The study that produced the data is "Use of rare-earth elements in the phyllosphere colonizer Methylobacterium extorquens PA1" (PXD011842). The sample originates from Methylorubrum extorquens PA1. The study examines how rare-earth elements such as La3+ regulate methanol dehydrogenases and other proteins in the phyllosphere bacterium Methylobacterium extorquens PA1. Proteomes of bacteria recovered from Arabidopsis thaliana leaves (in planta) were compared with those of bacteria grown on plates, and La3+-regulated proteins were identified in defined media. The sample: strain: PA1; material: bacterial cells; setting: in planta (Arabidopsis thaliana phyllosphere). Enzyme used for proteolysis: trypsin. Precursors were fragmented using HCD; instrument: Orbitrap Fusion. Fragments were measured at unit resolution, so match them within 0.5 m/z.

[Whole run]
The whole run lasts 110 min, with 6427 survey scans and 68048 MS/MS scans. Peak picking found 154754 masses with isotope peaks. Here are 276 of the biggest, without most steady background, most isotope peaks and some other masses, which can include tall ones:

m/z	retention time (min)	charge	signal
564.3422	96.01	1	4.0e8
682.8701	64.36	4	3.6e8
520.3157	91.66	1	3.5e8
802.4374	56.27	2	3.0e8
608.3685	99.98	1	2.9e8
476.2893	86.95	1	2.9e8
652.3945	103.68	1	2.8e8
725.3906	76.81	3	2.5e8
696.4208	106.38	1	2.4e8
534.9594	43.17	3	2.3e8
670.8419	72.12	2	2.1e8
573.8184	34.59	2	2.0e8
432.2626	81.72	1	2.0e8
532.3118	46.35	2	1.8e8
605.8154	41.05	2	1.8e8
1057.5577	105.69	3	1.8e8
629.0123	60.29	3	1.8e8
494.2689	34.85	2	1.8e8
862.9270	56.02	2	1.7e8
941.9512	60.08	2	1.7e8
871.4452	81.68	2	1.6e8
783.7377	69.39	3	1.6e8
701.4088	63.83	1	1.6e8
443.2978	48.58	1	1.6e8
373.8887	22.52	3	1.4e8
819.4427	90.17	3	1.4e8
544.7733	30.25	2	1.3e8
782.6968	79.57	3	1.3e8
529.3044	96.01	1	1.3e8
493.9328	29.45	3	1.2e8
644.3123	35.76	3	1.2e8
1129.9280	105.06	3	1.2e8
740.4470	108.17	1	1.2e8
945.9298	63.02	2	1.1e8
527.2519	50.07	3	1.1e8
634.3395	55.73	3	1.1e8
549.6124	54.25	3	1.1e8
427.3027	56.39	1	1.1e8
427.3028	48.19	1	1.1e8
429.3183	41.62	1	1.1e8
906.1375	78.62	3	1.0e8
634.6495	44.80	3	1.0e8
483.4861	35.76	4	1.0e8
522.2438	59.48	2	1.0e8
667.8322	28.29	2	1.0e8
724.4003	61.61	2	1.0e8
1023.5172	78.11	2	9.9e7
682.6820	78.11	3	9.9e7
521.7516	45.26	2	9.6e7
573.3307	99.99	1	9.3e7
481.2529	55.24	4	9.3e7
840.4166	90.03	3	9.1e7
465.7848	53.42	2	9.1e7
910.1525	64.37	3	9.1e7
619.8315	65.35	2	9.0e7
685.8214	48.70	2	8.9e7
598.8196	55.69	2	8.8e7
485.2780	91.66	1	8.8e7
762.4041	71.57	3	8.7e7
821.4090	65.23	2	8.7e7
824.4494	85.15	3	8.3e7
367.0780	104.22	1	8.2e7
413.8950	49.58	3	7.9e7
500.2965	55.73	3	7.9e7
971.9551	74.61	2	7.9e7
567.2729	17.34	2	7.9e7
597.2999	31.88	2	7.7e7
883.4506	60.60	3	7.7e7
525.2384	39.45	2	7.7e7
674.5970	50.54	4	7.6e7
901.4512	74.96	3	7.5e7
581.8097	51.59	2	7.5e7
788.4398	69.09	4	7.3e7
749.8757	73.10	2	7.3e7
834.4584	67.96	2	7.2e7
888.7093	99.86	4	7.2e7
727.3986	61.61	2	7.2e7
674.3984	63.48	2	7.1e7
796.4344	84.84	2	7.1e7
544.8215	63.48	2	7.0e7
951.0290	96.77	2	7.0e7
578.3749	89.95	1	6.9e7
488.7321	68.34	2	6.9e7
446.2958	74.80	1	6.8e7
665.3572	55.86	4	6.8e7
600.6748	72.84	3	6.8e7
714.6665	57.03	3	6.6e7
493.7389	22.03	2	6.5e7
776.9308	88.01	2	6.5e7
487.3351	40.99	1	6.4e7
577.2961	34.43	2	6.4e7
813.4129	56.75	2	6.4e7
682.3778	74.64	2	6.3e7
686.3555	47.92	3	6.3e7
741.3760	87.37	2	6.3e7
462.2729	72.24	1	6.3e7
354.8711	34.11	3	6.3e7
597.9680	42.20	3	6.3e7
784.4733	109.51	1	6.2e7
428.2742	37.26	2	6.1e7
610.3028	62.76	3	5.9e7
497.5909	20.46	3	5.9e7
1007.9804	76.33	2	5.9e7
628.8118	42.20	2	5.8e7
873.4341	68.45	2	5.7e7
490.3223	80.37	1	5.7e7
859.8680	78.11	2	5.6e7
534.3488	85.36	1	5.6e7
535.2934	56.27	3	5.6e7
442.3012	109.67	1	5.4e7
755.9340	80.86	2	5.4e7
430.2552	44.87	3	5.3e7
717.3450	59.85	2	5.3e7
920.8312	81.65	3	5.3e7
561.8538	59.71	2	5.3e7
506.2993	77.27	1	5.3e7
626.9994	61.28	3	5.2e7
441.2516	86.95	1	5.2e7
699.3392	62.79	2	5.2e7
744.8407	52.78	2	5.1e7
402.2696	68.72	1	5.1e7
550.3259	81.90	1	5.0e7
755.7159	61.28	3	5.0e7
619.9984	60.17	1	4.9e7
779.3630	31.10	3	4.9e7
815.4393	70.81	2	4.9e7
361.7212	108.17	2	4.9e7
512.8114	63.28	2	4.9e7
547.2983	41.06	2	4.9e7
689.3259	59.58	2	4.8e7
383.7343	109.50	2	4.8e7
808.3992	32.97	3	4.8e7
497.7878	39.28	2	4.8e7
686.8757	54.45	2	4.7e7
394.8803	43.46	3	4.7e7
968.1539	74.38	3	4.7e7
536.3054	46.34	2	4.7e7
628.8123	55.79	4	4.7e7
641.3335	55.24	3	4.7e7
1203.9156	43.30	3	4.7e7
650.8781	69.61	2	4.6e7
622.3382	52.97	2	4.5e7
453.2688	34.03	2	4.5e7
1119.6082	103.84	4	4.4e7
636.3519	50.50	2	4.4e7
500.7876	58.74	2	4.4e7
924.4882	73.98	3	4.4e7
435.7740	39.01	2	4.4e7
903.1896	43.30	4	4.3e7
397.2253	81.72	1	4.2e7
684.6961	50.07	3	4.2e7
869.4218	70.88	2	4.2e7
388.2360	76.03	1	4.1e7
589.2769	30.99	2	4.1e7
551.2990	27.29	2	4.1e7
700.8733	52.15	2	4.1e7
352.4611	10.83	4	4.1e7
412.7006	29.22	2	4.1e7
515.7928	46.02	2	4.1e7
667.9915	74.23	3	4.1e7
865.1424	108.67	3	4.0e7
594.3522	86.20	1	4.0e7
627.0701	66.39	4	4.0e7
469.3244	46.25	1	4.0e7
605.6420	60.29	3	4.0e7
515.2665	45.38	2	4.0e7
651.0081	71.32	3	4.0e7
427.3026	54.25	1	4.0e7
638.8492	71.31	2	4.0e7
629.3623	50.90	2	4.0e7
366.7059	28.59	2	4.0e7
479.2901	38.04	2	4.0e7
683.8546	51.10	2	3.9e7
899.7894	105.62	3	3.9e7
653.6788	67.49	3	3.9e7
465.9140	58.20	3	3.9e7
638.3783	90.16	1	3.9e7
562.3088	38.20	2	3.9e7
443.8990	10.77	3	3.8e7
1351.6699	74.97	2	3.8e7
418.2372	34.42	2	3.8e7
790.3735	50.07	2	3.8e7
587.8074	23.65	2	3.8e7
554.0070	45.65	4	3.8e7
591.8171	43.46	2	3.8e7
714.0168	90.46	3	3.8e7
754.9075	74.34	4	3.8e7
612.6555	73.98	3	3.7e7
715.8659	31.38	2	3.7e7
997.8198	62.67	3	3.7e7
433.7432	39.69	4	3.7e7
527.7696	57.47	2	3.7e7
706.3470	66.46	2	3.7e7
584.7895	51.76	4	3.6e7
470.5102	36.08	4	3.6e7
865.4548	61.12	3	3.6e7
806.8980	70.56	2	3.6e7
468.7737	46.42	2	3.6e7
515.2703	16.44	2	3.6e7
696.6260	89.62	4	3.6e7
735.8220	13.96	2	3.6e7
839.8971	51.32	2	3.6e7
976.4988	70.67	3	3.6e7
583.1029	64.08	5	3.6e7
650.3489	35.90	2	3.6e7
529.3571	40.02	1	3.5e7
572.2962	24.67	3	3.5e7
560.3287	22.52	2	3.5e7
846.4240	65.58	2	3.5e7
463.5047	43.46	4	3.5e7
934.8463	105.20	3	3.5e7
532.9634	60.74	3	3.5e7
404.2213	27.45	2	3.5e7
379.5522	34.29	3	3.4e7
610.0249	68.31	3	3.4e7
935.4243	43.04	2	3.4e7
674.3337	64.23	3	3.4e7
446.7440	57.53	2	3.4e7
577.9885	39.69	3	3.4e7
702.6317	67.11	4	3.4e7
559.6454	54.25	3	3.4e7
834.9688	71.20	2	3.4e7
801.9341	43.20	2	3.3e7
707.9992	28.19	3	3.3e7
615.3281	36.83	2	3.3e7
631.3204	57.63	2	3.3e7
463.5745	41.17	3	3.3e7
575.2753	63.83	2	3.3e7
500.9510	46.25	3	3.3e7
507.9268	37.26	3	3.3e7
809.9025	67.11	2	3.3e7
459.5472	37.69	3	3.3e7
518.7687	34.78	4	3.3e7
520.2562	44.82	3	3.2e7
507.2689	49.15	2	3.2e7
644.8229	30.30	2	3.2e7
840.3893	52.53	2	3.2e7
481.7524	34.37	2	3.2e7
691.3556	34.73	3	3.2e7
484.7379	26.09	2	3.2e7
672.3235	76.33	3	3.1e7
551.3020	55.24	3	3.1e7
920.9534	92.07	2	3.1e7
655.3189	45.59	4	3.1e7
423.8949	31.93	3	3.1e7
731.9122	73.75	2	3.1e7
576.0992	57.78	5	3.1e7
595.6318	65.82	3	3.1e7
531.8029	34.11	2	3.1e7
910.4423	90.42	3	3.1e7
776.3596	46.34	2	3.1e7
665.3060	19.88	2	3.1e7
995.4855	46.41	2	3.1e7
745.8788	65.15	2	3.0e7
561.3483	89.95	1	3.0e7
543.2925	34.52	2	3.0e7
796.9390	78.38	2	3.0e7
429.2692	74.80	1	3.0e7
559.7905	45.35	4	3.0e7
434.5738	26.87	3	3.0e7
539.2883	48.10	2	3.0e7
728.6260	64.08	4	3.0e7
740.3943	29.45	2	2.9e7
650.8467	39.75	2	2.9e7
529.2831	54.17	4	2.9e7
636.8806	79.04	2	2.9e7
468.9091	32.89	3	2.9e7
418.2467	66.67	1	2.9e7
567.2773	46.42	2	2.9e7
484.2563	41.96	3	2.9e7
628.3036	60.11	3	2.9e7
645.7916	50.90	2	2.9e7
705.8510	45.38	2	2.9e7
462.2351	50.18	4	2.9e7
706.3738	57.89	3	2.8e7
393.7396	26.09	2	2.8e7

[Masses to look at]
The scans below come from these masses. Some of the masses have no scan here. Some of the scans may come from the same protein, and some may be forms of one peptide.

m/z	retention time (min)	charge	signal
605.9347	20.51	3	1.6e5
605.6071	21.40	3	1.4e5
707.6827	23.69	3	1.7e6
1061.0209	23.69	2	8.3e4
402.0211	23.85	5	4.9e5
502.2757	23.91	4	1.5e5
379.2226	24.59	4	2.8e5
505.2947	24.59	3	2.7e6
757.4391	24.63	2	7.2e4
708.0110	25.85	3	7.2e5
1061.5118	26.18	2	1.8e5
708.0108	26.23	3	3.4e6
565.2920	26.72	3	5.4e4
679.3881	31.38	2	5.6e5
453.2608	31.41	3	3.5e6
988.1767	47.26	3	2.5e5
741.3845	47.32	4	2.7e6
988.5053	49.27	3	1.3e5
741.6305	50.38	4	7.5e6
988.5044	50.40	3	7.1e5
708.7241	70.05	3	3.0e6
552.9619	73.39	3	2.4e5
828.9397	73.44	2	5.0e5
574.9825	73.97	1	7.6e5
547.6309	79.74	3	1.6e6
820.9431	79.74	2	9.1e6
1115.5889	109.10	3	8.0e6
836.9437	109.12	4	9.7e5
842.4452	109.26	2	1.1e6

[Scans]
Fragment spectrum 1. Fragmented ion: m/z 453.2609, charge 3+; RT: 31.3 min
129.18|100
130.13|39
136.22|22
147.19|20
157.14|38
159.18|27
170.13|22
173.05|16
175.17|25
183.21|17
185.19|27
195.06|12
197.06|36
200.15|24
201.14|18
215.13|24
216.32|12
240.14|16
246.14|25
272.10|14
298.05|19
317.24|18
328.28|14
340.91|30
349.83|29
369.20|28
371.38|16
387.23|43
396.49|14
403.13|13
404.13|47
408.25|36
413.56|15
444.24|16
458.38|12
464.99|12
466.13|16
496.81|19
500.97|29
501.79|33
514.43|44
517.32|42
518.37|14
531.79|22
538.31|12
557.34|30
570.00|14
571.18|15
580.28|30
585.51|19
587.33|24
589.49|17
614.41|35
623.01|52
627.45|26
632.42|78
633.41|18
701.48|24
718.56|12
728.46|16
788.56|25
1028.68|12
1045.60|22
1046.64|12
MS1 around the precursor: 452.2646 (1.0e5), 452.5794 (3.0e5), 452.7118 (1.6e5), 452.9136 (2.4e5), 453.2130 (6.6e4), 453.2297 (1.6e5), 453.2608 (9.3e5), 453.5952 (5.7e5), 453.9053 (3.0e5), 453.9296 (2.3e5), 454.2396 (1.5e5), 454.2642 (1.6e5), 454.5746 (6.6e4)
Proposed peptides:
1. IAKQEGVDLSAVK: confident, 99%
Identified fragments:
* 129.18 = y1-H2O
* 147.19 = y1
* 157.14 = a2 or b3 2+
* 159.18 = y3 2+
* 185.19 = b2
* 246.14 = y2
* 317.24 = y3
* 404.13 = y4
* 517.32 = y5
* 518.37 = y5 iso1
* 587.33 = y11 2+
* 623.01 = y12 2+
* 627.45 = b6
* 632.42 = y6
* 633.41 = y6 iso1
* 788.56 = y8
* 1045.60 = y10
* 1046.64 = y10 iso1

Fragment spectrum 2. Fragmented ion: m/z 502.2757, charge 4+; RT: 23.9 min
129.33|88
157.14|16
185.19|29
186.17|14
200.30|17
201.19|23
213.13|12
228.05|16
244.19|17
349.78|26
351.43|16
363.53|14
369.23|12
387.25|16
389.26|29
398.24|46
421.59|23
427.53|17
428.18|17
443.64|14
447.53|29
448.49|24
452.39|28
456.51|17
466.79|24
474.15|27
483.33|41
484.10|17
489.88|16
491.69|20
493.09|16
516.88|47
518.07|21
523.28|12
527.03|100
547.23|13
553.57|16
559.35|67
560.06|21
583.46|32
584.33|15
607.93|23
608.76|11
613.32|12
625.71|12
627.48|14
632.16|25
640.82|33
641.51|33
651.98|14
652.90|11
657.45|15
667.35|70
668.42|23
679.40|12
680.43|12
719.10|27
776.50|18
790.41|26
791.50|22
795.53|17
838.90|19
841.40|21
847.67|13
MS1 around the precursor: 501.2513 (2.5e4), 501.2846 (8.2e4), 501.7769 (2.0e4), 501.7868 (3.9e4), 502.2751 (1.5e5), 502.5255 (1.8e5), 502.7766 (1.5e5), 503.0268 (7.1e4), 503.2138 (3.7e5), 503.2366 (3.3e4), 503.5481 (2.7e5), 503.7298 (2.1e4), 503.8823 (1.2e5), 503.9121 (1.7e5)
Compared with scan 1, the neutral mass is about 648.31 Da heavier. The peaks in common include that scan's b6. Shifted by that mass, divided by the ion's charge: that scan's y1 to 795.53 (y8 here), y3 2+ to 483.33 (y10 2+ here).
Proposed peptides:
1. IAKQEGVDLSAVKGSGPHGR: confident, 99%
Identified fragments:
* 185.19 = b2 or y3 2+
* 369.23 = y3
* 398.24 = y8 2+
* 483.33 = y10 2+
* 523.28 = y5
* 527.03 = y11 2+
* 583.46 = y12 2+
* 627.48 = b6
* 640.82 = y13 2+
* 667.35 = y7
* 668.42 = y7 iso1
* 719.10 = y15 2+
* 795.53 = y8
* 841.40 = b8
* 847.67 = y17 2+

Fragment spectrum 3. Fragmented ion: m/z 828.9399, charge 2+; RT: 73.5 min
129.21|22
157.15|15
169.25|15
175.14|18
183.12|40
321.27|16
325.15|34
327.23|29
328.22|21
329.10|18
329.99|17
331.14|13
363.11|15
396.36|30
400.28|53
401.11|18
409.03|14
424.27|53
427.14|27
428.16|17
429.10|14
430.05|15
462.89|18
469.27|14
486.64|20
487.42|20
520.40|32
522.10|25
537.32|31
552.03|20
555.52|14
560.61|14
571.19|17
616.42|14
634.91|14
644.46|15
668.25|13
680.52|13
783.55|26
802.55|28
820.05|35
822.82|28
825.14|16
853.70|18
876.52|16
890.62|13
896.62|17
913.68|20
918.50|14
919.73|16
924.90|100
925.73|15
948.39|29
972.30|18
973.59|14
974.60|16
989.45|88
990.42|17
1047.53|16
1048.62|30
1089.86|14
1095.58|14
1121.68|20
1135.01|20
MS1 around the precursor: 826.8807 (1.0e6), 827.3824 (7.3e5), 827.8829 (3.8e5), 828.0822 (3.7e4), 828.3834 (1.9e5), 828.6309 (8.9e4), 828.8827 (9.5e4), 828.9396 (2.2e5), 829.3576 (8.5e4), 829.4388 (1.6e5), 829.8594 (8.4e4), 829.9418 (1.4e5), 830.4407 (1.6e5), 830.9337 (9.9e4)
Proposed peptides:
1. PINVLMPALSPTM[Oxidation]EK: likely, 70%
2. PINVLM[Oxidation]PALSPTMEK: unlikely, 15%
3. something else: unlikely, 15%
Positional isomers that this scan does not fully resolve.
Identified fragments for the leading candidate:
* 183.12 = a2
* 325.15 = b3
* 424.27 = b4
* 520.40 = b5-NH3
* 537.32 = b5
* 668.25 = b6
* 820.05 = prec-H2O 2+
* 989.45 = y9
* 990.42 = y9 iso1

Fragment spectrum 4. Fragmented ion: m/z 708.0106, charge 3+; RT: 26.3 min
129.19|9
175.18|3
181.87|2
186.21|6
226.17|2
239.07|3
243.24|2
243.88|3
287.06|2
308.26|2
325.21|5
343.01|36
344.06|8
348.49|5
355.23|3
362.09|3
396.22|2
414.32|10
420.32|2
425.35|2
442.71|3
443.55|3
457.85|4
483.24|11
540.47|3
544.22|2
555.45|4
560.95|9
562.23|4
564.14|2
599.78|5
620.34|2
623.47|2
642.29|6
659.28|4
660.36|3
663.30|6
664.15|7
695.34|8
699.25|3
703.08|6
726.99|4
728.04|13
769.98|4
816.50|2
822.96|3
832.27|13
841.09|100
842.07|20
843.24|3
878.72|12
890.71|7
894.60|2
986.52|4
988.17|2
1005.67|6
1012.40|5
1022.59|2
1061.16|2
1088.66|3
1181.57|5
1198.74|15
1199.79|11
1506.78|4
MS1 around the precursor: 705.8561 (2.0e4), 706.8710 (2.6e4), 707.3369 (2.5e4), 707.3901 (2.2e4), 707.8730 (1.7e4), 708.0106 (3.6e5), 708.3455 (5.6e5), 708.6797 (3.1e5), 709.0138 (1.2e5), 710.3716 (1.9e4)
Proposed peptides:
1. VDQVPEGAKPN[Deamidated]GAAQPAGSGDR: probable, 90%
Identified fragments:
* 175.18 = y1
* 325.21 = b3-H2O
* 343.01 = b3
* 414.32 = a4
* 544.22 = y6-H2O
* 560.95 = y18 3+
* 562.23 = y6
* 599.78 = y13 2+
* 642.29 = y7-NH3
* 659.28 = y7
* 664.15 = y14 2+
* 699.25 = y15 2+
* 728.04 = y16 2+
* 816.50 = b17 2+
* 832.27 = y18-H2O 2+ or y18-NH3 2+
* 841.09 = y18 2+
* 890.71 = y19 2+
* 986.52 = y11
* 1198.74 = y13
* 1199.79 = y13 iso1

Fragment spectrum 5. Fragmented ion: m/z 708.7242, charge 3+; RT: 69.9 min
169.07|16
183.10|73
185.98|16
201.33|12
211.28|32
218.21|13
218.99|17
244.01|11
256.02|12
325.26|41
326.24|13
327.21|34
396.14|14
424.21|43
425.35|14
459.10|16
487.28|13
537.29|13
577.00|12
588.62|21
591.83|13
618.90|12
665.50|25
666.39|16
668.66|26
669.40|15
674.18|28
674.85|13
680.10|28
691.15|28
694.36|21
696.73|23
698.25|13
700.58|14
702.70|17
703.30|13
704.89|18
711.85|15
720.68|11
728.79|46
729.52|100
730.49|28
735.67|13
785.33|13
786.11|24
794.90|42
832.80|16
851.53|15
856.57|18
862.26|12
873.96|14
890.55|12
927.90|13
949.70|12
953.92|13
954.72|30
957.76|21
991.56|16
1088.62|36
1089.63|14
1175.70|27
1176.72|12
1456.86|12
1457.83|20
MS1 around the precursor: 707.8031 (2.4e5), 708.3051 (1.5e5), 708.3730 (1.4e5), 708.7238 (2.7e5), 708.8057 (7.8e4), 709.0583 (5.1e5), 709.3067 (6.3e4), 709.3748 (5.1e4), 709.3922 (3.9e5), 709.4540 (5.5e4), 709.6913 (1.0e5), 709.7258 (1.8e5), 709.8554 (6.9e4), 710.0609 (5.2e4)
Proposed peptides:
1. PINVLMPALSPTMEKGNLAK: confident, 99%
Identified fragments:
* 183.10 = a2
* 211.28 = b2
* 218.21 = y2
* 325.26 = b3
* 424.21 = b4
* 425.35 = b4 iso1
* 537.29 = b5
* 588.62 = y11 2+
* 728.79 = y14 2+
* 794.90 = y15 2+
* 890.55 = y8
* 949.70 = b9
* 957.76 = y18 2+
* 991.56 = y9
* 1088.62 = y10
* 1089.63 = y10 iso1
* 1175.70 = y11
* 1176.72 = y11 iso1
* 1456.86 = y14

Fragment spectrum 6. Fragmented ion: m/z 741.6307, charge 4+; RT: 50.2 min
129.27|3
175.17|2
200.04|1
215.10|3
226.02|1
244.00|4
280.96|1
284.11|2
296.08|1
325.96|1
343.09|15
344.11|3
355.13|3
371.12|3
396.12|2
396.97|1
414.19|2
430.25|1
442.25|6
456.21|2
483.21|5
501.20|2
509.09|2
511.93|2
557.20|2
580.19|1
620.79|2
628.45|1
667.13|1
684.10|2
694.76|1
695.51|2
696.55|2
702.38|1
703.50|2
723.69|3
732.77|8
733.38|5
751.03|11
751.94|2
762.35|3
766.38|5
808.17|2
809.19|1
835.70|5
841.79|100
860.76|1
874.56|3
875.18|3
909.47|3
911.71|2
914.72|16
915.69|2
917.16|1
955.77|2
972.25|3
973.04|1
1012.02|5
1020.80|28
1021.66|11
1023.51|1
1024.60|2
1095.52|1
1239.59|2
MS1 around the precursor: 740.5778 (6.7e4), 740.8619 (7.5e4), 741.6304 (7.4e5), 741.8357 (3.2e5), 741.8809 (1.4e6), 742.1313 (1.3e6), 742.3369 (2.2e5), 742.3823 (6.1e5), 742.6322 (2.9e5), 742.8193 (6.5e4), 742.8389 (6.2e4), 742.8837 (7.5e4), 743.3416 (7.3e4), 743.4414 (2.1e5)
Against scan 4, this peptide measures about 841.48 Da heavier. The peaks in common include that scan's b3. Moved by the same mass, divided by the ion's charge: that scan's y13 2+ to 1020.80 (y21 2+ here), y18 3+ to 841.79 (y26 3+ here).
Proposed peptides:
1. VDQVPEGAKPN[Deamidated]GAAQPAGSGDRVFASPLAR: probable, 95%
Identified fragments:
* 215.10 = b2
* 343.09 = b3
* 414.19 = a4
* 442.25 = b4
* 501.20 = y15 3+
* 751.03 = y15 2+
* 766.38 = y24 3+
* 841.79 = y26 3+
* 874.56 = y27 3+
* 914.72 = y19 2+
* 955.77 = y29 3+
* 972.25 = y20 2+
* 1020.80 = y21 2+

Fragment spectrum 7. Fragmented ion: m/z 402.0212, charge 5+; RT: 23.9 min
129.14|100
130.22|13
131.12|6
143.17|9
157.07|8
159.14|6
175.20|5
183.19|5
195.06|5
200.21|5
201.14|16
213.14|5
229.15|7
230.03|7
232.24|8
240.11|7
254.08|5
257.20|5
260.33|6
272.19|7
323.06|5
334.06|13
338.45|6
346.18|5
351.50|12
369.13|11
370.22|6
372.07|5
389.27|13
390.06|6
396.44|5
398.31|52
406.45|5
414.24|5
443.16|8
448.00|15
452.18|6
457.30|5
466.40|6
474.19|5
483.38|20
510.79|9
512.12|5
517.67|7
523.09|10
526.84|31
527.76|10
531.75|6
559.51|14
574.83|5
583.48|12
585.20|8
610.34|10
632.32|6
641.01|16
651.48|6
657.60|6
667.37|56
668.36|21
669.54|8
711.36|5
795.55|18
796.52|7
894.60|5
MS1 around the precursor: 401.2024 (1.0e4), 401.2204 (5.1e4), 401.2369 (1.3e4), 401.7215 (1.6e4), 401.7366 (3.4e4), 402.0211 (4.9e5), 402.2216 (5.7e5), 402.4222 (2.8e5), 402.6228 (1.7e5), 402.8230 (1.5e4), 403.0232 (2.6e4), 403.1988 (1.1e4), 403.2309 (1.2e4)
Same neutral mass as scan 2, in a different charge state and at about the same time. Shared peaks include scan 2's y3, y7, y8, y10 2+, y11 2+, y12 2+ and y13 2+.
Proposed peptides:
1. IAKQEGVDLSAVKGSGPHGR: confident, 99%
Identified fragments:
* 175.20 = y1
* 232.24 = y2
* 369.13 = y3
* 389.27 = y12 3+ or y8-H2O 2+
* 448.00 = y9 2+
* 483.38 = y10 2+
* 523.09 = y5 or y16 3+
* 526.84 = y11 2+
* 583.48 = y12 2+
* 610.34 = y6
* 641.01 = y13 2+
* 667.37 = y7
* 668.36 = y7 iso1
* 795.55 = y8
* 796.52 = y8 iso1
* 894.60 = y9

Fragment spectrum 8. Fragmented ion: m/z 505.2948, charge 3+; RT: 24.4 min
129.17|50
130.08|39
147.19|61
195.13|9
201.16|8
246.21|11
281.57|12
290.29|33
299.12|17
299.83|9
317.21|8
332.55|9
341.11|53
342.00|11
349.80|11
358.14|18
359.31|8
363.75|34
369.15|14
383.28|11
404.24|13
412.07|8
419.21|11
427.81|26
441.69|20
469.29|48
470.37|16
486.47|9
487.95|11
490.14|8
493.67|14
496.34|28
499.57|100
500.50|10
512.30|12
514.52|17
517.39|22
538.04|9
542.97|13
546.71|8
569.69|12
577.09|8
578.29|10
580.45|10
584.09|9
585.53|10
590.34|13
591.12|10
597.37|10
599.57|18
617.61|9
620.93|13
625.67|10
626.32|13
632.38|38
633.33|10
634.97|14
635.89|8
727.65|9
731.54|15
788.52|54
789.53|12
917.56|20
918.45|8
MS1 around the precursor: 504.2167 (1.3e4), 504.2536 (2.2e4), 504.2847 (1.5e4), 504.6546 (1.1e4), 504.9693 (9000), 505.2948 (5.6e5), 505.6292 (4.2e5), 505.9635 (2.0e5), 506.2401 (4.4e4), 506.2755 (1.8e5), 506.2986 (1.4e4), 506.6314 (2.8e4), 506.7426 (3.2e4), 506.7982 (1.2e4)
Relative to scan 1, the neutral mass is about 156.10 Da heavier. The peaks in common include scan 1's y1, y2, y3, y4, y5, y6 and y8.
Proposed peptides:
1. RIAKQEGVDLSAVK: confident, 99%
Identified fragments:
* 129.17 = a1 or y1-H2O
* 147.19 = y1
* 246.21 = y2
* 317.21 = y3
* 363.75 = b6 2+
* 383.28 = b7-H2O 2+
* 404.24 = y4
* 469.29 = b4
* 470.37 = b4 iso1
* 517.39 = y5
* 580.45 = b5-NH3
* 597.37 = b5
* 599.57 = b11 2+
* 632.38 = y6
* 633.33 = y6 iso1
* 634.97 = b12 2+
* 731.54 = y7
* 788.52 = y8
* 789.53 = y8 iso1
* 917.56 = y9
* 918.45 = y9 iso1

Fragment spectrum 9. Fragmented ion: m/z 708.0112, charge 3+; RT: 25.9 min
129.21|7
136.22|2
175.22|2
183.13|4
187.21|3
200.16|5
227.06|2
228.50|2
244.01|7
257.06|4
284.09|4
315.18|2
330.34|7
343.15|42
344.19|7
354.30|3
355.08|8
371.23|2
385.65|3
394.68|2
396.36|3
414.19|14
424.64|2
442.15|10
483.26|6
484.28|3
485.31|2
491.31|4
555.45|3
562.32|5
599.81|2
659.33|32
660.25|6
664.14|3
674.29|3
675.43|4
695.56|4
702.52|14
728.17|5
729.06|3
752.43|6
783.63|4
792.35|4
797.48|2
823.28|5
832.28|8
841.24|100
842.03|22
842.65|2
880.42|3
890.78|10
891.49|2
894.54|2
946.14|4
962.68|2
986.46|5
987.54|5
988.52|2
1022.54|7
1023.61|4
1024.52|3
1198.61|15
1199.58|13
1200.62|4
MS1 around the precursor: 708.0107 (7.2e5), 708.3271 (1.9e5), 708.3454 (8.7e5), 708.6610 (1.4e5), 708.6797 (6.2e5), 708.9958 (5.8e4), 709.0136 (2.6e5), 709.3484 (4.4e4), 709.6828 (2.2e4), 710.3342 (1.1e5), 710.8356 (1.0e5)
Same precursor as scan 4 and at about the same time. Shared peaks include that scan's y1, y6, y7, y11, y13, y13 2+, y18 2+ and y19 2+.
Proposed peptides:
1. VDQVPEGAKPN[Deamidated]GAAQPAGSGDR: likely, 80%
2. VDQVPEGAKPNGAAQ[Deamidated]PAGSGDR: unlikely, 15%
Positional isomers that this scan does not fully resolve.
Identified fragments for the leading candidate:
* 175.22 = y1
* 187.21 = a2
* 315.18 = a3
* 343.15 = b3
* 414.19 = a4
* 442.15 = b4
* 491.31 = y5
* 562.32 = y6
* 599.81 = y13 2+
* 659.33 = y7
* 660.25 = y7 iso1
* 792.35 = y17 2+
* 832.28 = y18-H2O 2+ or y18-NH3 2+
* 841.24 = y18 2+
* 890.78 = y19 2+
* 986.46 = y11
* 1198.61 = y13
* 1199.58 = y13 iso1

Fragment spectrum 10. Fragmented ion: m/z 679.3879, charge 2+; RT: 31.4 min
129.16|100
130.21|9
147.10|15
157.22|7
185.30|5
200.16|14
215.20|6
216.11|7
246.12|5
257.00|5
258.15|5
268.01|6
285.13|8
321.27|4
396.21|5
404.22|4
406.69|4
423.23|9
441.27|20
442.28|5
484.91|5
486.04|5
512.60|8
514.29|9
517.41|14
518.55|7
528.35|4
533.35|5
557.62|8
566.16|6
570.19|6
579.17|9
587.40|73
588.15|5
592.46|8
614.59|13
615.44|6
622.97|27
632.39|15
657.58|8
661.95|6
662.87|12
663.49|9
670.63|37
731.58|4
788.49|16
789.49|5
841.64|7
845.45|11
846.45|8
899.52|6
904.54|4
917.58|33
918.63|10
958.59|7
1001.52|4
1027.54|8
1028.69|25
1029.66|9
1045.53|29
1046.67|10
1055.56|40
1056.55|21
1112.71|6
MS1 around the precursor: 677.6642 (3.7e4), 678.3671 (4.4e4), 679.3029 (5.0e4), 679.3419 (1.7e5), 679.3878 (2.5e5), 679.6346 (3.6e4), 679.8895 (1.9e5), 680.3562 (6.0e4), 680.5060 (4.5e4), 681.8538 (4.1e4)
The same neutral mass as scan 1, in a different charge state and at about the same time. Recurring here: that scan's y2, y4, y5, y6, y8, y10, y11 2+ and y12 2+.
Proposed peptides:
1. IAKQEGVDLSAVK: confident, 99%
Identified fragments:
* 129.16 = y1-H2O
* 147.10 = y1
* 157.22 = a2
* 246.12 = y2
* 404.22 = y4
* 423.23 = b4-H2O
* 441.27 = b4
* 442.28 = b4 iso1
* 514.29 = y10-H2O 2+
* 517.41 = y5
* 518.55 = y5 iso1
* 587.40 = y11 2+
* 622.97 = y12 2+
* 632.39 = y6
* 670.63 = prec-H2O 2+
* 731.58 = y7
* 788.49 = y8
* 789.49 = y8 iso1
* 899.52 = y9-H2O
* 917.58 = y9
* 918.63 = y9 iso1
* 1027.54 = y10-H2O
* 1045.53 = y10
* 1046.67 = y10 iso1
* 1112.71 = b11

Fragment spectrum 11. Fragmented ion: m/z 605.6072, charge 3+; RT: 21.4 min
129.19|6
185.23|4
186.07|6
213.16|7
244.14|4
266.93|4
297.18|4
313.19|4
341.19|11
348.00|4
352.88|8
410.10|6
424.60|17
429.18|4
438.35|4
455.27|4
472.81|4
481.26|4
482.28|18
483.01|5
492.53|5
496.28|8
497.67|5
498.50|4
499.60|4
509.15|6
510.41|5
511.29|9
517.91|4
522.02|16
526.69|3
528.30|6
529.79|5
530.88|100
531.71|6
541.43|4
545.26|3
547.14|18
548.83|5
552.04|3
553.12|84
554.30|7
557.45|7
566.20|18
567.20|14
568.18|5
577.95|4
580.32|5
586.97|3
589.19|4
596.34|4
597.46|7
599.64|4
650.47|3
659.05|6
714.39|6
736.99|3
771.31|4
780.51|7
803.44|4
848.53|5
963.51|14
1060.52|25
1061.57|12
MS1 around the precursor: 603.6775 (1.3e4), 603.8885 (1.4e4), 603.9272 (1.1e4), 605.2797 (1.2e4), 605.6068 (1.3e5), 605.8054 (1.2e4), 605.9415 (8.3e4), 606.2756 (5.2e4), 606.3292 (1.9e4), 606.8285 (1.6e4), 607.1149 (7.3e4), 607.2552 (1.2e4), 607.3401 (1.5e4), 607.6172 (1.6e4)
Proposed peptides:
1. GTPDQNAAPDGSHASYAR: confident, 99%
Identified fragments:
* 352.88 = y6 2+
* 424.60 = y8 2+
* 481.26 = b5-H2O
* 482.28 = y9 2+ or b5-NH3
* 496.28 = y4
* 522.02 = y10-H2O 2+
* 530.88 = y10 2+
* 547.14 = y16-H2O 3+ or b12-H2O 2+
* 553.12 = y16 3+
* 566.20 = y11 2+
* 659.05 = y13 2+
* 780.51 = y15 2+
* 848.53 = y8
* 963.51 = y9
* 1060.52 = y10
* 1061.57 = y10 iso1

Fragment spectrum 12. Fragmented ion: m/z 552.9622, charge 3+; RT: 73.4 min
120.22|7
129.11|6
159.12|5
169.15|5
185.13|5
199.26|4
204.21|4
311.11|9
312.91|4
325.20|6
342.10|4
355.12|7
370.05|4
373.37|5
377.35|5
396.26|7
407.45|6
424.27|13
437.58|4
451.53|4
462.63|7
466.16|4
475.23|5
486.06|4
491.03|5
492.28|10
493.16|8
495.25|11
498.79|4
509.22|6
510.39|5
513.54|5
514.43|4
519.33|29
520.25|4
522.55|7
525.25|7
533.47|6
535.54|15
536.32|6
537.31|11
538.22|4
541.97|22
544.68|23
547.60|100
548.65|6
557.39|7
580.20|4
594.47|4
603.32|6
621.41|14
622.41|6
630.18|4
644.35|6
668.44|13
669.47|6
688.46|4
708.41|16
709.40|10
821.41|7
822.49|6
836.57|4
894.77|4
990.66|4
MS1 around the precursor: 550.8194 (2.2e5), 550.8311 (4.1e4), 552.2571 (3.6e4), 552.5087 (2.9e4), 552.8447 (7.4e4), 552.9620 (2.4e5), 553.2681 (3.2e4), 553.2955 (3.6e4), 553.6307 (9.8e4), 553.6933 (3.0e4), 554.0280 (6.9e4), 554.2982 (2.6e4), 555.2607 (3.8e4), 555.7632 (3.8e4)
Compared with scan 5, this peptide measures about 467.29 Da lighter. The peaks in common include scan 5's b3, b4 and b5. Moved by the same mass, divided by the ion's charge: scan 5's y10 to 621.41 (y5 here), y11 to 708.41 (y6 here), y14 2+ to 495.25 (y9 2+ here).
Proposed peptides:
1. PINVLMPALSPTM[Oxidation]EK: confident, 99%
Identified fragments:
* 129.11 = y1-H2O
* 311.11 = y5 2+
* 325.20 = b3
* 424.27 = b4
* 495.25 = y9 2+
* 537.31 = b5
* 538.22 = b5 iso1
* 603.32 = y5-H2O
* 621.41 = y5
* 622.41 = y5 iso1
* 668.44 = b6
* 669.47 = b6 iso1
* 708.41 = y6
* 821.41 = y7
* 836.57 = b8

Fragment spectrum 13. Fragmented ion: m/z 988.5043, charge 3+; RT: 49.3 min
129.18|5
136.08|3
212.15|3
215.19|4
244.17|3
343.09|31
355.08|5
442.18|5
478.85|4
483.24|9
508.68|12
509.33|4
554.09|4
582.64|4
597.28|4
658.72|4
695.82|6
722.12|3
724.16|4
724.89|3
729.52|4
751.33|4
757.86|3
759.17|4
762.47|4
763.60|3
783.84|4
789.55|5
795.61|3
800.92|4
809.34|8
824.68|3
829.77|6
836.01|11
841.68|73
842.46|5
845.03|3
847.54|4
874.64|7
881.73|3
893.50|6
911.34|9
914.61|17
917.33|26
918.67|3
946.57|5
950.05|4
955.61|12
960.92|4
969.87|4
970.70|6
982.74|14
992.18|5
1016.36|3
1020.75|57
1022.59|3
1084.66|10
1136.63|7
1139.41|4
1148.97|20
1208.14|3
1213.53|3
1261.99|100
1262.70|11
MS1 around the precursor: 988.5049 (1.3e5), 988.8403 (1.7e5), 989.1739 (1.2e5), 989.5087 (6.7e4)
Same neutral mass as scan 6, at another charge. Shared peaks include that scan's b2, b3, b4, y19 2+, y21 2+, y26 3+ and y29 3+.
Proposed peptides:
1. VDQVPEGAKPN[Deamidated]GAAQPAGSGDRVFASPLAR: probable, 90%
Identified fragments:
* 215.19 = b2
* 343.09 = b3
* 442.18 = b4
* 508.68 = y9 2+
* 841.68 = y26 3+
* 845.03 = b18 2+
* 911.34 = y28-H2O 3+
* 914.61 = y19 2+
* 917.33 = b20 2+ or y28 3+
* 955.61 = y29 3+
* 982.74 = prec-H2O 3+
* 1020.75 = y21 2+
* 1084.66 = y22 2+
* 1136.63 = b11
* 1148.97 = y24 2+
* 1261.99 = y26 2+

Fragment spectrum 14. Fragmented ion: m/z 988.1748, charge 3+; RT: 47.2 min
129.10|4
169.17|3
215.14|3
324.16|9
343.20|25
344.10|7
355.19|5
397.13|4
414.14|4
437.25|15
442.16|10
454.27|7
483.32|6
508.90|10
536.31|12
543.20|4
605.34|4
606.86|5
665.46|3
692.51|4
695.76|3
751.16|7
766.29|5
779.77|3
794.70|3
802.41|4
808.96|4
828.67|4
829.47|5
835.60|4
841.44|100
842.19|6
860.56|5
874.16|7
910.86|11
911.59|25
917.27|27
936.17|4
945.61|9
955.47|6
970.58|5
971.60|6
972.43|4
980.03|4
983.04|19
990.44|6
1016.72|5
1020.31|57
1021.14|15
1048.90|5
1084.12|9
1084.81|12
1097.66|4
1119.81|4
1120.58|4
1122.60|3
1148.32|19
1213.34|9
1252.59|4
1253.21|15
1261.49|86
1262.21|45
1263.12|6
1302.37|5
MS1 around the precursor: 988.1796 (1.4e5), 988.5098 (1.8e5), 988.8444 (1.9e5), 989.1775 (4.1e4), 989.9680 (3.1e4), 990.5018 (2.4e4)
Compared with scan 13, this peptide measures about 0.99 Da lighter. Shared peaks include that scan's b2, b3, b4, y9 2+ and y21 2+.
Proposed peptides:
1. VDQVPEGAKPNGAAQPAGSGDRVFASPLAR: probable, 90%
Identified fragments:
* 215.14 = b2
* 343.20 = b3
* 442.16 = b4
* 508.90 = y9 2+
* 543.20 = y5
* 841.44 = y26 3+ or y17-H2O 2+
* 860.56 = y8
* 910.86 = y28-H2O 3+
* 971.60 = y20 2+
* 1016.72 = y9
* 1020.31 = y21 2+
* 1084.12 = y22 2+
* 1119.81 = y23 2+
* 1148.32 = y24 2+
* 1261.49 = y26 2+

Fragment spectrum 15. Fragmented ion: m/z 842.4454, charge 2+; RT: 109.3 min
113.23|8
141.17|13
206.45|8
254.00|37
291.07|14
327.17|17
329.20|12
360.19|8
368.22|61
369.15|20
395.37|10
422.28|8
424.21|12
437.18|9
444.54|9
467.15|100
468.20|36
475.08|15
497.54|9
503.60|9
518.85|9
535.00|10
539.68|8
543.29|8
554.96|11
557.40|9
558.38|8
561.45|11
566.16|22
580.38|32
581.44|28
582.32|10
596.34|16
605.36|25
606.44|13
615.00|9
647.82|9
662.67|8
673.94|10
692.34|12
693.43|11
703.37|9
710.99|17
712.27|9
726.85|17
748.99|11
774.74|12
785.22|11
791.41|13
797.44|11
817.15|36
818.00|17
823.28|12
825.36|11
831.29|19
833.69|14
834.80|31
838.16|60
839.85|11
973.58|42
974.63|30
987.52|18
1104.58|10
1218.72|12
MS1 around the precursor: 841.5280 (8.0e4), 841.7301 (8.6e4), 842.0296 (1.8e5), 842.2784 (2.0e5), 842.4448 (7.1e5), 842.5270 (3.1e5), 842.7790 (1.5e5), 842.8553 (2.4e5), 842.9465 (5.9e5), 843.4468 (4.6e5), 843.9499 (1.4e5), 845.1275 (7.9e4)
Proposed peptides:
1. [Carbamyl]-PINVLMPALSPTMEK: probable, 85%
2. something else: unlikely, 15%
Identified fragments:
* 141.17 = b1
* 254.00 = b2
* 368.22 = b3
* 369.15 = b3 iso1
* 467.15 = b4
* 468.20 = b4 iso1
* 580.38 = b5
* 605.36 = y5
* 606.44 = y5 iso1
* 692.34 = y6
* 791.41 = b7-NH3
* 833.69 = prec-H2O 2+
* 973.58 = y9
* 974.63 = y9 iso1
* 1104.58 = y10

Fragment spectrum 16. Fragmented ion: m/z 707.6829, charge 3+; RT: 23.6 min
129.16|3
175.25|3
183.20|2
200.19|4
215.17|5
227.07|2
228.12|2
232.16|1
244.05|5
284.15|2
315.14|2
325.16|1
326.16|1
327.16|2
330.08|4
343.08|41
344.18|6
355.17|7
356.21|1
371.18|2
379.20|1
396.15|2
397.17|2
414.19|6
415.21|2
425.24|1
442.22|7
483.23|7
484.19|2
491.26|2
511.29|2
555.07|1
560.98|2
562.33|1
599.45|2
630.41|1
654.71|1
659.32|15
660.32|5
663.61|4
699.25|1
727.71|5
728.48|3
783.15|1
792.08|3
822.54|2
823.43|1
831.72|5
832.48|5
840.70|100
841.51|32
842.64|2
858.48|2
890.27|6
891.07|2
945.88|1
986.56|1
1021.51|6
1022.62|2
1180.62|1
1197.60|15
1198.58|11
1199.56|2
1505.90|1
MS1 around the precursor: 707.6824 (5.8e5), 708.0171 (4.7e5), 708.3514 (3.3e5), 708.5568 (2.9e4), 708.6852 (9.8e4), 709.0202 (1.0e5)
Relative to scan 4, this peptide measures about 0.98 Da lighter. The peaks in common include that scan's b3, y1, y7, y16 2+, y18 2+ and y19 2+.
Proposed peptides:
1. VDQVPEGAKPNGAAQPAGSGDR: confident, 99%
Identified fragments:
* 175.25 = y1
* 215.17 = b2
* 343.08 = b3
* 414.19 = a4
* 442.22 = b4
* 659.32 = y7
* 660.32 = y7 iso1
* 663.61 = y14 2+
* 727.71 = y16 2+
* 792.08 = y17 2+
* 840.70 = y18 2+
* 858.48 = y9
* 890.27 = y19 2+
* 1021.51 = b10
* 1022.62 = b10 iso1
* 1197.60 = y13
* 1198.58 = y13 iso1

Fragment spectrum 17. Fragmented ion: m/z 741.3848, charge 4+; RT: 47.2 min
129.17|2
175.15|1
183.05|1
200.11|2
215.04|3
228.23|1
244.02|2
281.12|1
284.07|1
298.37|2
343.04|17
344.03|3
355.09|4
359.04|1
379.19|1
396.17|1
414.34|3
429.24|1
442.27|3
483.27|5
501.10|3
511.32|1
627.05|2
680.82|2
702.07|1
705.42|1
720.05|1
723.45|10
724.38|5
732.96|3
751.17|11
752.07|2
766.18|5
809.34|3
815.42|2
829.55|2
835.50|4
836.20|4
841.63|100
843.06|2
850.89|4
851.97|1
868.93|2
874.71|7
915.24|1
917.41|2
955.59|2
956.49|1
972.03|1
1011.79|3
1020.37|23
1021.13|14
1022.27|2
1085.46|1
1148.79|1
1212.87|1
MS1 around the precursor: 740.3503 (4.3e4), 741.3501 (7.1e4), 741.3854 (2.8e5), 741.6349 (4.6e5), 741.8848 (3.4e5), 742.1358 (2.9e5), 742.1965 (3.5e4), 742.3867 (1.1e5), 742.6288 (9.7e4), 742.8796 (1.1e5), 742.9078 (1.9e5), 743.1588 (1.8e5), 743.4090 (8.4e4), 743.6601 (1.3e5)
Same neutral mass as scan 14, at another charge and at about the same time. Recurring here: that scan's b2, b3, b4 and y21 2+.
Proposed peptides:
1. VDQVPEGAKPNGAAQPAGSGDRVFASPLAR: confident, 99%
Identified fragments:
* 215.04 = b2
* 343.04 = b3
* 442.27 = b4
* 501.10 = y15 3+
* 751.17 = y15 2+
* 850.89 = y17 2+
* 1020.37 = y21 2+

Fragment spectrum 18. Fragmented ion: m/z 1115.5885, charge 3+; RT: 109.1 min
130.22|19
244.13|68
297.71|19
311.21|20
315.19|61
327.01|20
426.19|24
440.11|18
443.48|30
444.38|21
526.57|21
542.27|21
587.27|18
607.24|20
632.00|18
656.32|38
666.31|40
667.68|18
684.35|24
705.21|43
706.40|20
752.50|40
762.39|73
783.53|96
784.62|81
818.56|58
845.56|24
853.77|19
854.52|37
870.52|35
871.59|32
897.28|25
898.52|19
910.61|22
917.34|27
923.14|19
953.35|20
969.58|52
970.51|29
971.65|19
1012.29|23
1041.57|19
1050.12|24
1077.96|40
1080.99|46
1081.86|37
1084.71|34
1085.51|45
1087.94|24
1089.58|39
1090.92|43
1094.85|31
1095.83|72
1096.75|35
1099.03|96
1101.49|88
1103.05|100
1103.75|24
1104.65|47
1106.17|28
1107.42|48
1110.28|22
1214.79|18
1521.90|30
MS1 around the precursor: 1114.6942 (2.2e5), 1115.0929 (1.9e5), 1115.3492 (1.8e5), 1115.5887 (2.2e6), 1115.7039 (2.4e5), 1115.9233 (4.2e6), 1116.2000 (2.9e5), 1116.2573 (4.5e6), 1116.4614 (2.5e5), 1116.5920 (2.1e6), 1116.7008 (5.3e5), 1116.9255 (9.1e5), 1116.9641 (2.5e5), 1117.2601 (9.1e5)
Proposed peptides:
1. ILVAEGTADVPVNELIALIAEEGEDPGSVQAPK: probable, 90%
Identified fragments:
* 130.22 = y1-NH3
* 244.13 = y2
* 315.19 = y3
* 426.19 = y4-NH3
* 443.48 = y4
* 526.57 = b5
* 542.27 = y5
* 666.31 = b7-H2O
* 684.35 = b7
* 783.53 = y8
* 853.77 = b17 2+
* 870.52 = b9
* 969.58 = b10
* 970.51 = b10 iso1
* 1084.71 = y11
* 1090.92 = y21 2+
* 1521.90 = b15

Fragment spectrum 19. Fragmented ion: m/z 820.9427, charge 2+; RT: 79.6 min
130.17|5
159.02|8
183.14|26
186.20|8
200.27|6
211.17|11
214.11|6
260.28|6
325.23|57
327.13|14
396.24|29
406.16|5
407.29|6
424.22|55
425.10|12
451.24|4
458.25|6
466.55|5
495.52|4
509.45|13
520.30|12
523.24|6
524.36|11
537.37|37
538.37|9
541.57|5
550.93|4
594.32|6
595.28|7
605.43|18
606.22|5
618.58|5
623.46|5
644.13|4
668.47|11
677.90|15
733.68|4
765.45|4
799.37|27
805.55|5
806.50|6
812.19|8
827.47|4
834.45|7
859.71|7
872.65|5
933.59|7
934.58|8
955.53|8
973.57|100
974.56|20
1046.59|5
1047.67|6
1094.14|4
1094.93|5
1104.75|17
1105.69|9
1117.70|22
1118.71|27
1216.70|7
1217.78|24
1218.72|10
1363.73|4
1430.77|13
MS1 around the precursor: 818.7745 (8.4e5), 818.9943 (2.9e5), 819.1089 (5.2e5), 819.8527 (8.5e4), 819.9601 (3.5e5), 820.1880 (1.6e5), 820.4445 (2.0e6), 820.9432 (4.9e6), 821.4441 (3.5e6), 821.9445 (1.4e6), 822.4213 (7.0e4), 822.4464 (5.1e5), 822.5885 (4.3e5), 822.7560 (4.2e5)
Relative to scan 12, this peptide measures about 15.99 Da lighter. The peaks in common include scan 12's b3, b4, b5 and b6. Shifted by that mass: scan 12's y5 to 605.43, y7 to 805.55.
Proposed peptides:
1. PINVLMPALSPTMEK: confident, 99%
Identified fragments:
* 130.17 = y1-NH3
* 183.14 = a2
* 211.17 = b2
* 325.23 = b3
* 396.24 = a4
* 406.16 = b4-H2O
* 424.22 = b4
* 425.10 = b4 iso1
* 509.45 = a5
* 520.30 = b5-NH3
* 537.37 = b5
* 538.37 = b5 iso1
* 605.43 = y5
* 668.47 = b6
* 765.45 = b7
* 805.55 = y7
* 812.19 = prec-H2O 2+
* 955.53 = y9-H2O
* 973.57 = y9
* 974.56 = y9 iso1
* 1104.75 = y10
* 1105.69 = y10 iso1
* 1216.70 = b12-H2O
* 1217.78 = y11 or b12-NH3
* 1430.77 = y13

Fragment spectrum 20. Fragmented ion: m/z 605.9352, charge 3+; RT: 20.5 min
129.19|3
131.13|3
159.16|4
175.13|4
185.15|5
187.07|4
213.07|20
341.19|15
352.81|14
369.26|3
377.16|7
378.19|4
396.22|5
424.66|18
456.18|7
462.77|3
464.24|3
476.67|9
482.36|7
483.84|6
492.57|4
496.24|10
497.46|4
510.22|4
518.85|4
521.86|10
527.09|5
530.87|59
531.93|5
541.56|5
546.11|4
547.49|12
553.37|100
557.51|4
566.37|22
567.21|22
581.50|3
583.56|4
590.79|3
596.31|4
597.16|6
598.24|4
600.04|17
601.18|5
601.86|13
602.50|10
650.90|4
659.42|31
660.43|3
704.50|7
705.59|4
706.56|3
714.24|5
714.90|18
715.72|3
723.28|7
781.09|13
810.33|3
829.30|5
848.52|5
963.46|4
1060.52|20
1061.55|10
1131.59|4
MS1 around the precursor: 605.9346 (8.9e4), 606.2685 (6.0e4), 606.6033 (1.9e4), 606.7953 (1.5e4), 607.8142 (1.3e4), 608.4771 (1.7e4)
Against scan 11, this peptide measures about 0.98 Da heavier. Recurring here: that scan's y8, y8 2+, y9, y10, y10 2+, y11 2+, y13 2+ and y16 3+.
Proposed peptides:
1. GTPDQN[Deamidated]AAPDGSHASYAR: probable, 95%
Identified fragments:
* 131.13 = a2
* 159.16 = b2
* 175.13 = y1
* 352.81 = y6 2+
* 424.66 = y8 2+
* 496.24 = y4
* 521.86 = y10-H2O 2+
* 530.87 = y10 2+
* 553.37 = y16 3+
* 566.37 = y11 2+
* 596.31 = b6-H2O
* 600.04 = prec-H2O 3+
* 601.86 = y12 2+
* 659.42 = y13 2+
* 723.28 = y14 2+
* 781.09 = y15 2+
* 829.30 = y16 2+
* 848.52 = y8
* 963.46 = y9
* 1060.52 = y10
* 1061.55 = y10 iso1
* 1131.59 = y11

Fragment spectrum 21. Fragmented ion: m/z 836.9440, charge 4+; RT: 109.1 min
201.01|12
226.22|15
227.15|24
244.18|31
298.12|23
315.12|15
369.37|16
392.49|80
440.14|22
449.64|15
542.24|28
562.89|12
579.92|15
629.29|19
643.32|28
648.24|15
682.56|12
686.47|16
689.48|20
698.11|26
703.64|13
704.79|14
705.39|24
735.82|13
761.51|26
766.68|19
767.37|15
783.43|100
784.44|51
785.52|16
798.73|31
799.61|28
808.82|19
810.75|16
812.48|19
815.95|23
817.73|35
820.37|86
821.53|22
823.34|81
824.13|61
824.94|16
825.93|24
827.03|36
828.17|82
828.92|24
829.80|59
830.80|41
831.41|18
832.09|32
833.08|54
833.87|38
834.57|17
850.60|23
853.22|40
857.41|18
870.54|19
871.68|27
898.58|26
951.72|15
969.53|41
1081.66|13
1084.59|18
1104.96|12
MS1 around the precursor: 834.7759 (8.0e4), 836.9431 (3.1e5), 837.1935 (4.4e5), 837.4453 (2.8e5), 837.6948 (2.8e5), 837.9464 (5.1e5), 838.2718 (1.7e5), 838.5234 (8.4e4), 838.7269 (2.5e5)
Same neutral mass as scan 18, in a different charge state and at about the same time. Recurring here: that scan's b9, b10, y2, y3, y5, y8 and y11.
Proposed peptides:
1. ILVAEGTADVPVNELIALIAEEGEDPGSVQAPK: probable, 90%
Identified fragments:
* 227.15 = b2
* 244.18 = y2
* 315.12 = y3
* 392.49 = y8 2+
* 542.24 = y5
* 629.29 = y6
* 686.47 = y7
* 783.43 = y8
* 784.44 = y8 iso1
* 817.73 = b16 2+
* 820.37 = y16 2+
* 870.54 = b9
* 898.58 = y9
* 969.53 = b10
* 1081.66 = y21-H2O 2+
* 1084.59 = y11

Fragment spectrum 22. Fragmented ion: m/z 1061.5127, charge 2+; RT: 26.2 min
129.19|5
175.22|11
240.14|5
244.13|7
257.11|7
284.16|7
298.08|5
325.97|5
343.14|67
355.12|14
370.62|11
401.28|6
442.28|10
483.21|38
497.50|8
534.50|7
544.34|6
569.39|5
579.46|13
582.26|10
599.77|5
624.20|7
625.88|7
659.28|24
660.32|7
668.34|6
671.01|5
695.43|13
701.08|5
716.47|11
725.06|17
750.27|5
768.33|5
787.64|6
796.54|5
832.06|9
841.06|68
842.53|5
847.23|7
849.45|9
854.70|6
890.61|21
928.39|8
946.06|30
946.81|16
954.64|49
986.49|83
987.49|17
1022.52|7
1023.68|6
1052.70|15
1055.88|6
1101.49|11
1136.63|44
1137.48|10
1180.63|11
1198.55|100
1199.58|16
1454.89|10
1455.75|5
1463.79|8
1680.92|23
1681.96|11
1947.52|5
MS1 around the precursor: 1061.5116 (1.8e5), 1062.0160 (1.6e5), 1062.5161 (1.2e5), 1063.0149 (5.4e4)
Same neutral mass as scan 4, in a different charge state and at about the same time. The peaks in common include scan 4's b3, y1, y7, y11, y13, y13 2+, y18 2+ and y19 2+.
Proposed peptides:
1. VDQVPEGAKPN[Deamidated]GAAQPAGSGDR: probable, 95%
Identified fragments:
* 175.22 = y1
* 343.14 = b3
* 442.28 = b4
* 544.34 = y6-H2O
* 599.77 = y13 2+
* 659.28 = y7
* 660.32 = y7 iso1
* 668.34 = b6
* 768.33 = a8
* 796.54 = b8
* 832.06 = y18-H2O 2+
* 841.06 = y18 2+
* 890.61 = y19 2+
* 954.64 = y20 2+
* 986.49 = y11
* 987.49 = y11 iso1
* 1052.70 = prec-H2O 2+
* 1101.49 = y12
* 1136.63 = b11
* 1137.48 = b11 iso1
* 1180.63 = y13-H2O
* 1198.55 = y13
* 1199.58 = y13 iso1
* 1454.89 = y16
* 1455.75 = y16 iso1
* 1463.79 = b15
* 1680.92 = y18
* 1681.96 = y18 iso1

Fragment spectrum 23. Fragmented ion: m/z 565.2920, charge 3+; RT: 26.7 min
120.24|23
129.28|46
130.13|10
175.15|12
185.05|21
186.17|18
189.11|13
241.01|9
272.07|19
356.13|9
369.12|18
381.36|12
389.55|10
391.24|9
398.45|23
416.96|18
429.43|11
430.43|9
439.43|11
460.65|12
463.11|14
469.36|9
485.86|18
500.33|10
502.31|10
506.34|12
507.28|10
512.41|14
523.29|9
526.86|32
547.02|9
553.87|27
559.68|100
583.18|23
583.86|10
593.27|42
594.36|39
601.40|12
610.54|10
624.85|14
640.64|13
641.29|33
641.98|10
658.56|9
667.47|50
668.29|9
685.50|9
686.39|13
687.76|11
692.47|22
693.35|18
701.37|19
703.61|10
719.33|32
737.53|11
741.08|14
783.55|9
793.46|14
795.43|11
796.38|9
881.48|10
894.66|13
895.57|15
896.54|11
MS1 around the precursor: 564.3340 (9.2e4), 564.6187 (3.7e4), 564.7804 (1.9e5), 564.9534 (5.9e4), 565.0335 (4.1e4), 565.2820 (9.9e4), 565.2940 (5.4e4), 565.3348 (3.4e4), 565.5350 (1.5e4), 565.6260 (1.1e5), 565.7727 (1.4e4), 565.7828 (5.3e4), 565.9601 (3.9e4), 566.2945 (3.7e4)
Compared with scan 7, this peptide measures about 312.22 Da lighter. The peaks in common include that scan's y1, y3, y7, y8, y9, y11 2+ and y13 2+.
Proposed peptides:
1. QEGVDLSAVKGSGPHGR: confident, 99%
Identified fragments:
* 175.15 = y1
* 369.12 = y3
* 398.45 = y8 2+
* 523.29 = y5
* 526.86 = y11 2+
* 559.68 = prec-H2O 3+
* 593.27 = y6-NH3
* 641.29 = y13 2+
* 667.47 = y7
* 668.29 = y7 iso1
* 719.33 = y15 2+
* 783.55 = y16 2+
* 795.43 = y8
* 894.66 = y9

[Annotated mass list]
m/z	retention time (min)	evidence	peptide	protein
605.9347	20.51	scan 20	GTPDQN[Deamidated]AAPDGSHASYAR	Acetyltransferase component of pyruvate dehydrogenase complex (B7KRB9)
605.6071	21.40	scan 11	GTPDQNAAPDGSHASYAR	Acetyltransferase component of pyruvate dehydrogenase complex (B7KRB9)
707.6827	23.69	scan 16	VDQVPEGAKPNGAAQPAGSGDR	Acetyltransferase component of pyruvate dehydrogenase complex (B7KRB9)
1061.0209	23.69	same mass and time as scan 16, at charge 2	VDQVPEGAKPNGAAQPAGSGDR	Acetyltransferase component of pyruvate dehydrogenase complex (B7KRB9)
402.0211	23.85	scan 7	IAKQEGVDLSAVKGSGPHGR	Acetyltransferase component of pyruvate dehydrogenase complex (B7KRB9)
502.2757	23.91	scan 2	IAKQEGVDLSAVKGSGPHGR	Acetyltransferase component of pyruvate dehydrogenase complex (B7KRB9)
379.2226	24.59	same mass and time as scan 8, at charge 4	RIAKQEGVDLSAVK	Acetyltransferase component of pyruvate dehydrogenase complex (B7KRB9)
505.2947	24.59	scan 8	RIAKQEGVDLSAVK	Acetyltransferase component of pyruvate dehydrogenase complex (B7KRB9)
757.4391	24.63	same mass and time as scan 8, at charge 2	RIAKQEGVDLSAVK	Acetyltransferase component of pyruvate dehydrogenase complex (B7KRB9)
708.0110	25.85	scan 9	VDQVPEGAKPN[Deamidated]GAAQPAGSGDR (site uncertain)	Acetyltransferase component of pyruvate dehydrogenase complex (B7KRB9)
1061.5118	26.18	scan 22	VDQVPEGAKPN[Deamidated]GAAQPAGSGDR	Acetyltransferase component of pyruvate dehydrogenase complex (B7KRB9)
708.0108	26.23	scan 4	VDQVPEGAKPN[Deamidated]GAAQPAGSGDR	Acetyltransferase component of pyruvate dehydrogenase complex (B7KRB9)
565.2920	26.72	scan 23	QEGVDLSAVKGSGPHGR	Acetyltransferase component of pyruvate dehydrogenase complex (B7KRB9)
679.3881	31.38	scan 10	IAKQEGVDLSAVK	Acetyltransferase component of pyruvate dehydrogenase complex (B7KRB9)
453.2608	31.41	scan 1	IAKQEGVDLSAVK	Acetyltransferase component of pyruvate dehydrogenase complex (B7KRB9)
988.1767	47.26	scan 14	VDQVPEGAKPNGAAQPAGSGDRVFASPLAR	Acetyltransferase component of pyruvate dehydrogenase complex (B7KRB9)
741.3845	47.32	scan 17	VDQVPEGAKPNGAAQPAGSGDRVFASPLAR	Acetyltransferase component of pyruvate dehydrogenase complex (B7KRB9)
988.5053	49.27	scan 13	VDQVPEGAKPN[Deamidated]GAAQPAGSGDRVFASPLAR	Acetyltransferase component of pyruvate dehydrogenase complex (B7KRB9)
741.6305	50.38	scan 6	VDQVPEGAKPN[Deamidated]GAAQPAGSGDRVFASPLAR	Acetyltransferase component of pyruvate dehydrogenase complex (B7KRB9)
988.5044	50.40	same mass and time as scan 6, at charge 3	VDQVPEGAKPN[Deamidated]GAAQPAGSGDRVFASPLAR	Acetyltransferase component of pyruvate dehydrogenase complex (B7KRB9)
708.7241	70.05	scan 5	PINVLMPALSPTMEKGNLAK	Acetyltransferase component of pyruvate dehydrogenase complex (B7KRB9)
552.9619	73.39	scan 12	PINVLMPALSPTM[Oxidation]EK	Acetyltransferase component of pyruvate dehydrogenase complex (B7KRB9)
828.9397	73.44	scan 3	PINVLMPALSPTM[Oxidation]EK (site uncertain)	Acetyltransferase component of pyruvate dehydrogenase complex (B7KRB9)
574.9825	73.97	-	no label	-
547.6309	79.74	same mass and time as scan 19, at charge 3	PINVLMPALSPTMEK	Acetyltransferase component of pyruvate dehydrogenase complex (B7KRB9)
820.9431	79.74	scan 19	PINVLMPALSPTMEK	Acetyltransferase component of pyruvate dehydrogenase complex (B7KRB9)
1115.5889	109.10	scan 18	ILVAEGTADVPVNELIALIAEEGEDPGSVQAPK	Acetyltransferase component of pyruvate dehydrogenase complex (B7KRB9)
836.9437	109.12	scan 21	ILVAEGTADVPVNELIALIAEEGEDPGSVQAPK	Acetyltransferase component of pyruvate dehydrogenase complex (B7KRB9)
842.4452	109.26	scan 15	[Carbamyl]-PINVLMPALSPTMEK	Acetyltransferase component of pyruvate dehydrogenase complex (B7KRB9)

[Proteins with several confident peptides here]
- Scans 1, 2, 3, 4, 5, 6, 7, 8, 9, 10, 11, 12, 13, 14, 15, 16, 17, 18, 19, 20, 21, 22 and 23: 10 peptides of Acetyltransferase component of pyruvate dehydrogenase complex (Mchl_3017, B7KRB9, Methylorubrum extorquens). These scans cover residues 2-21, 59-91 and 105-173 of its 470 residues.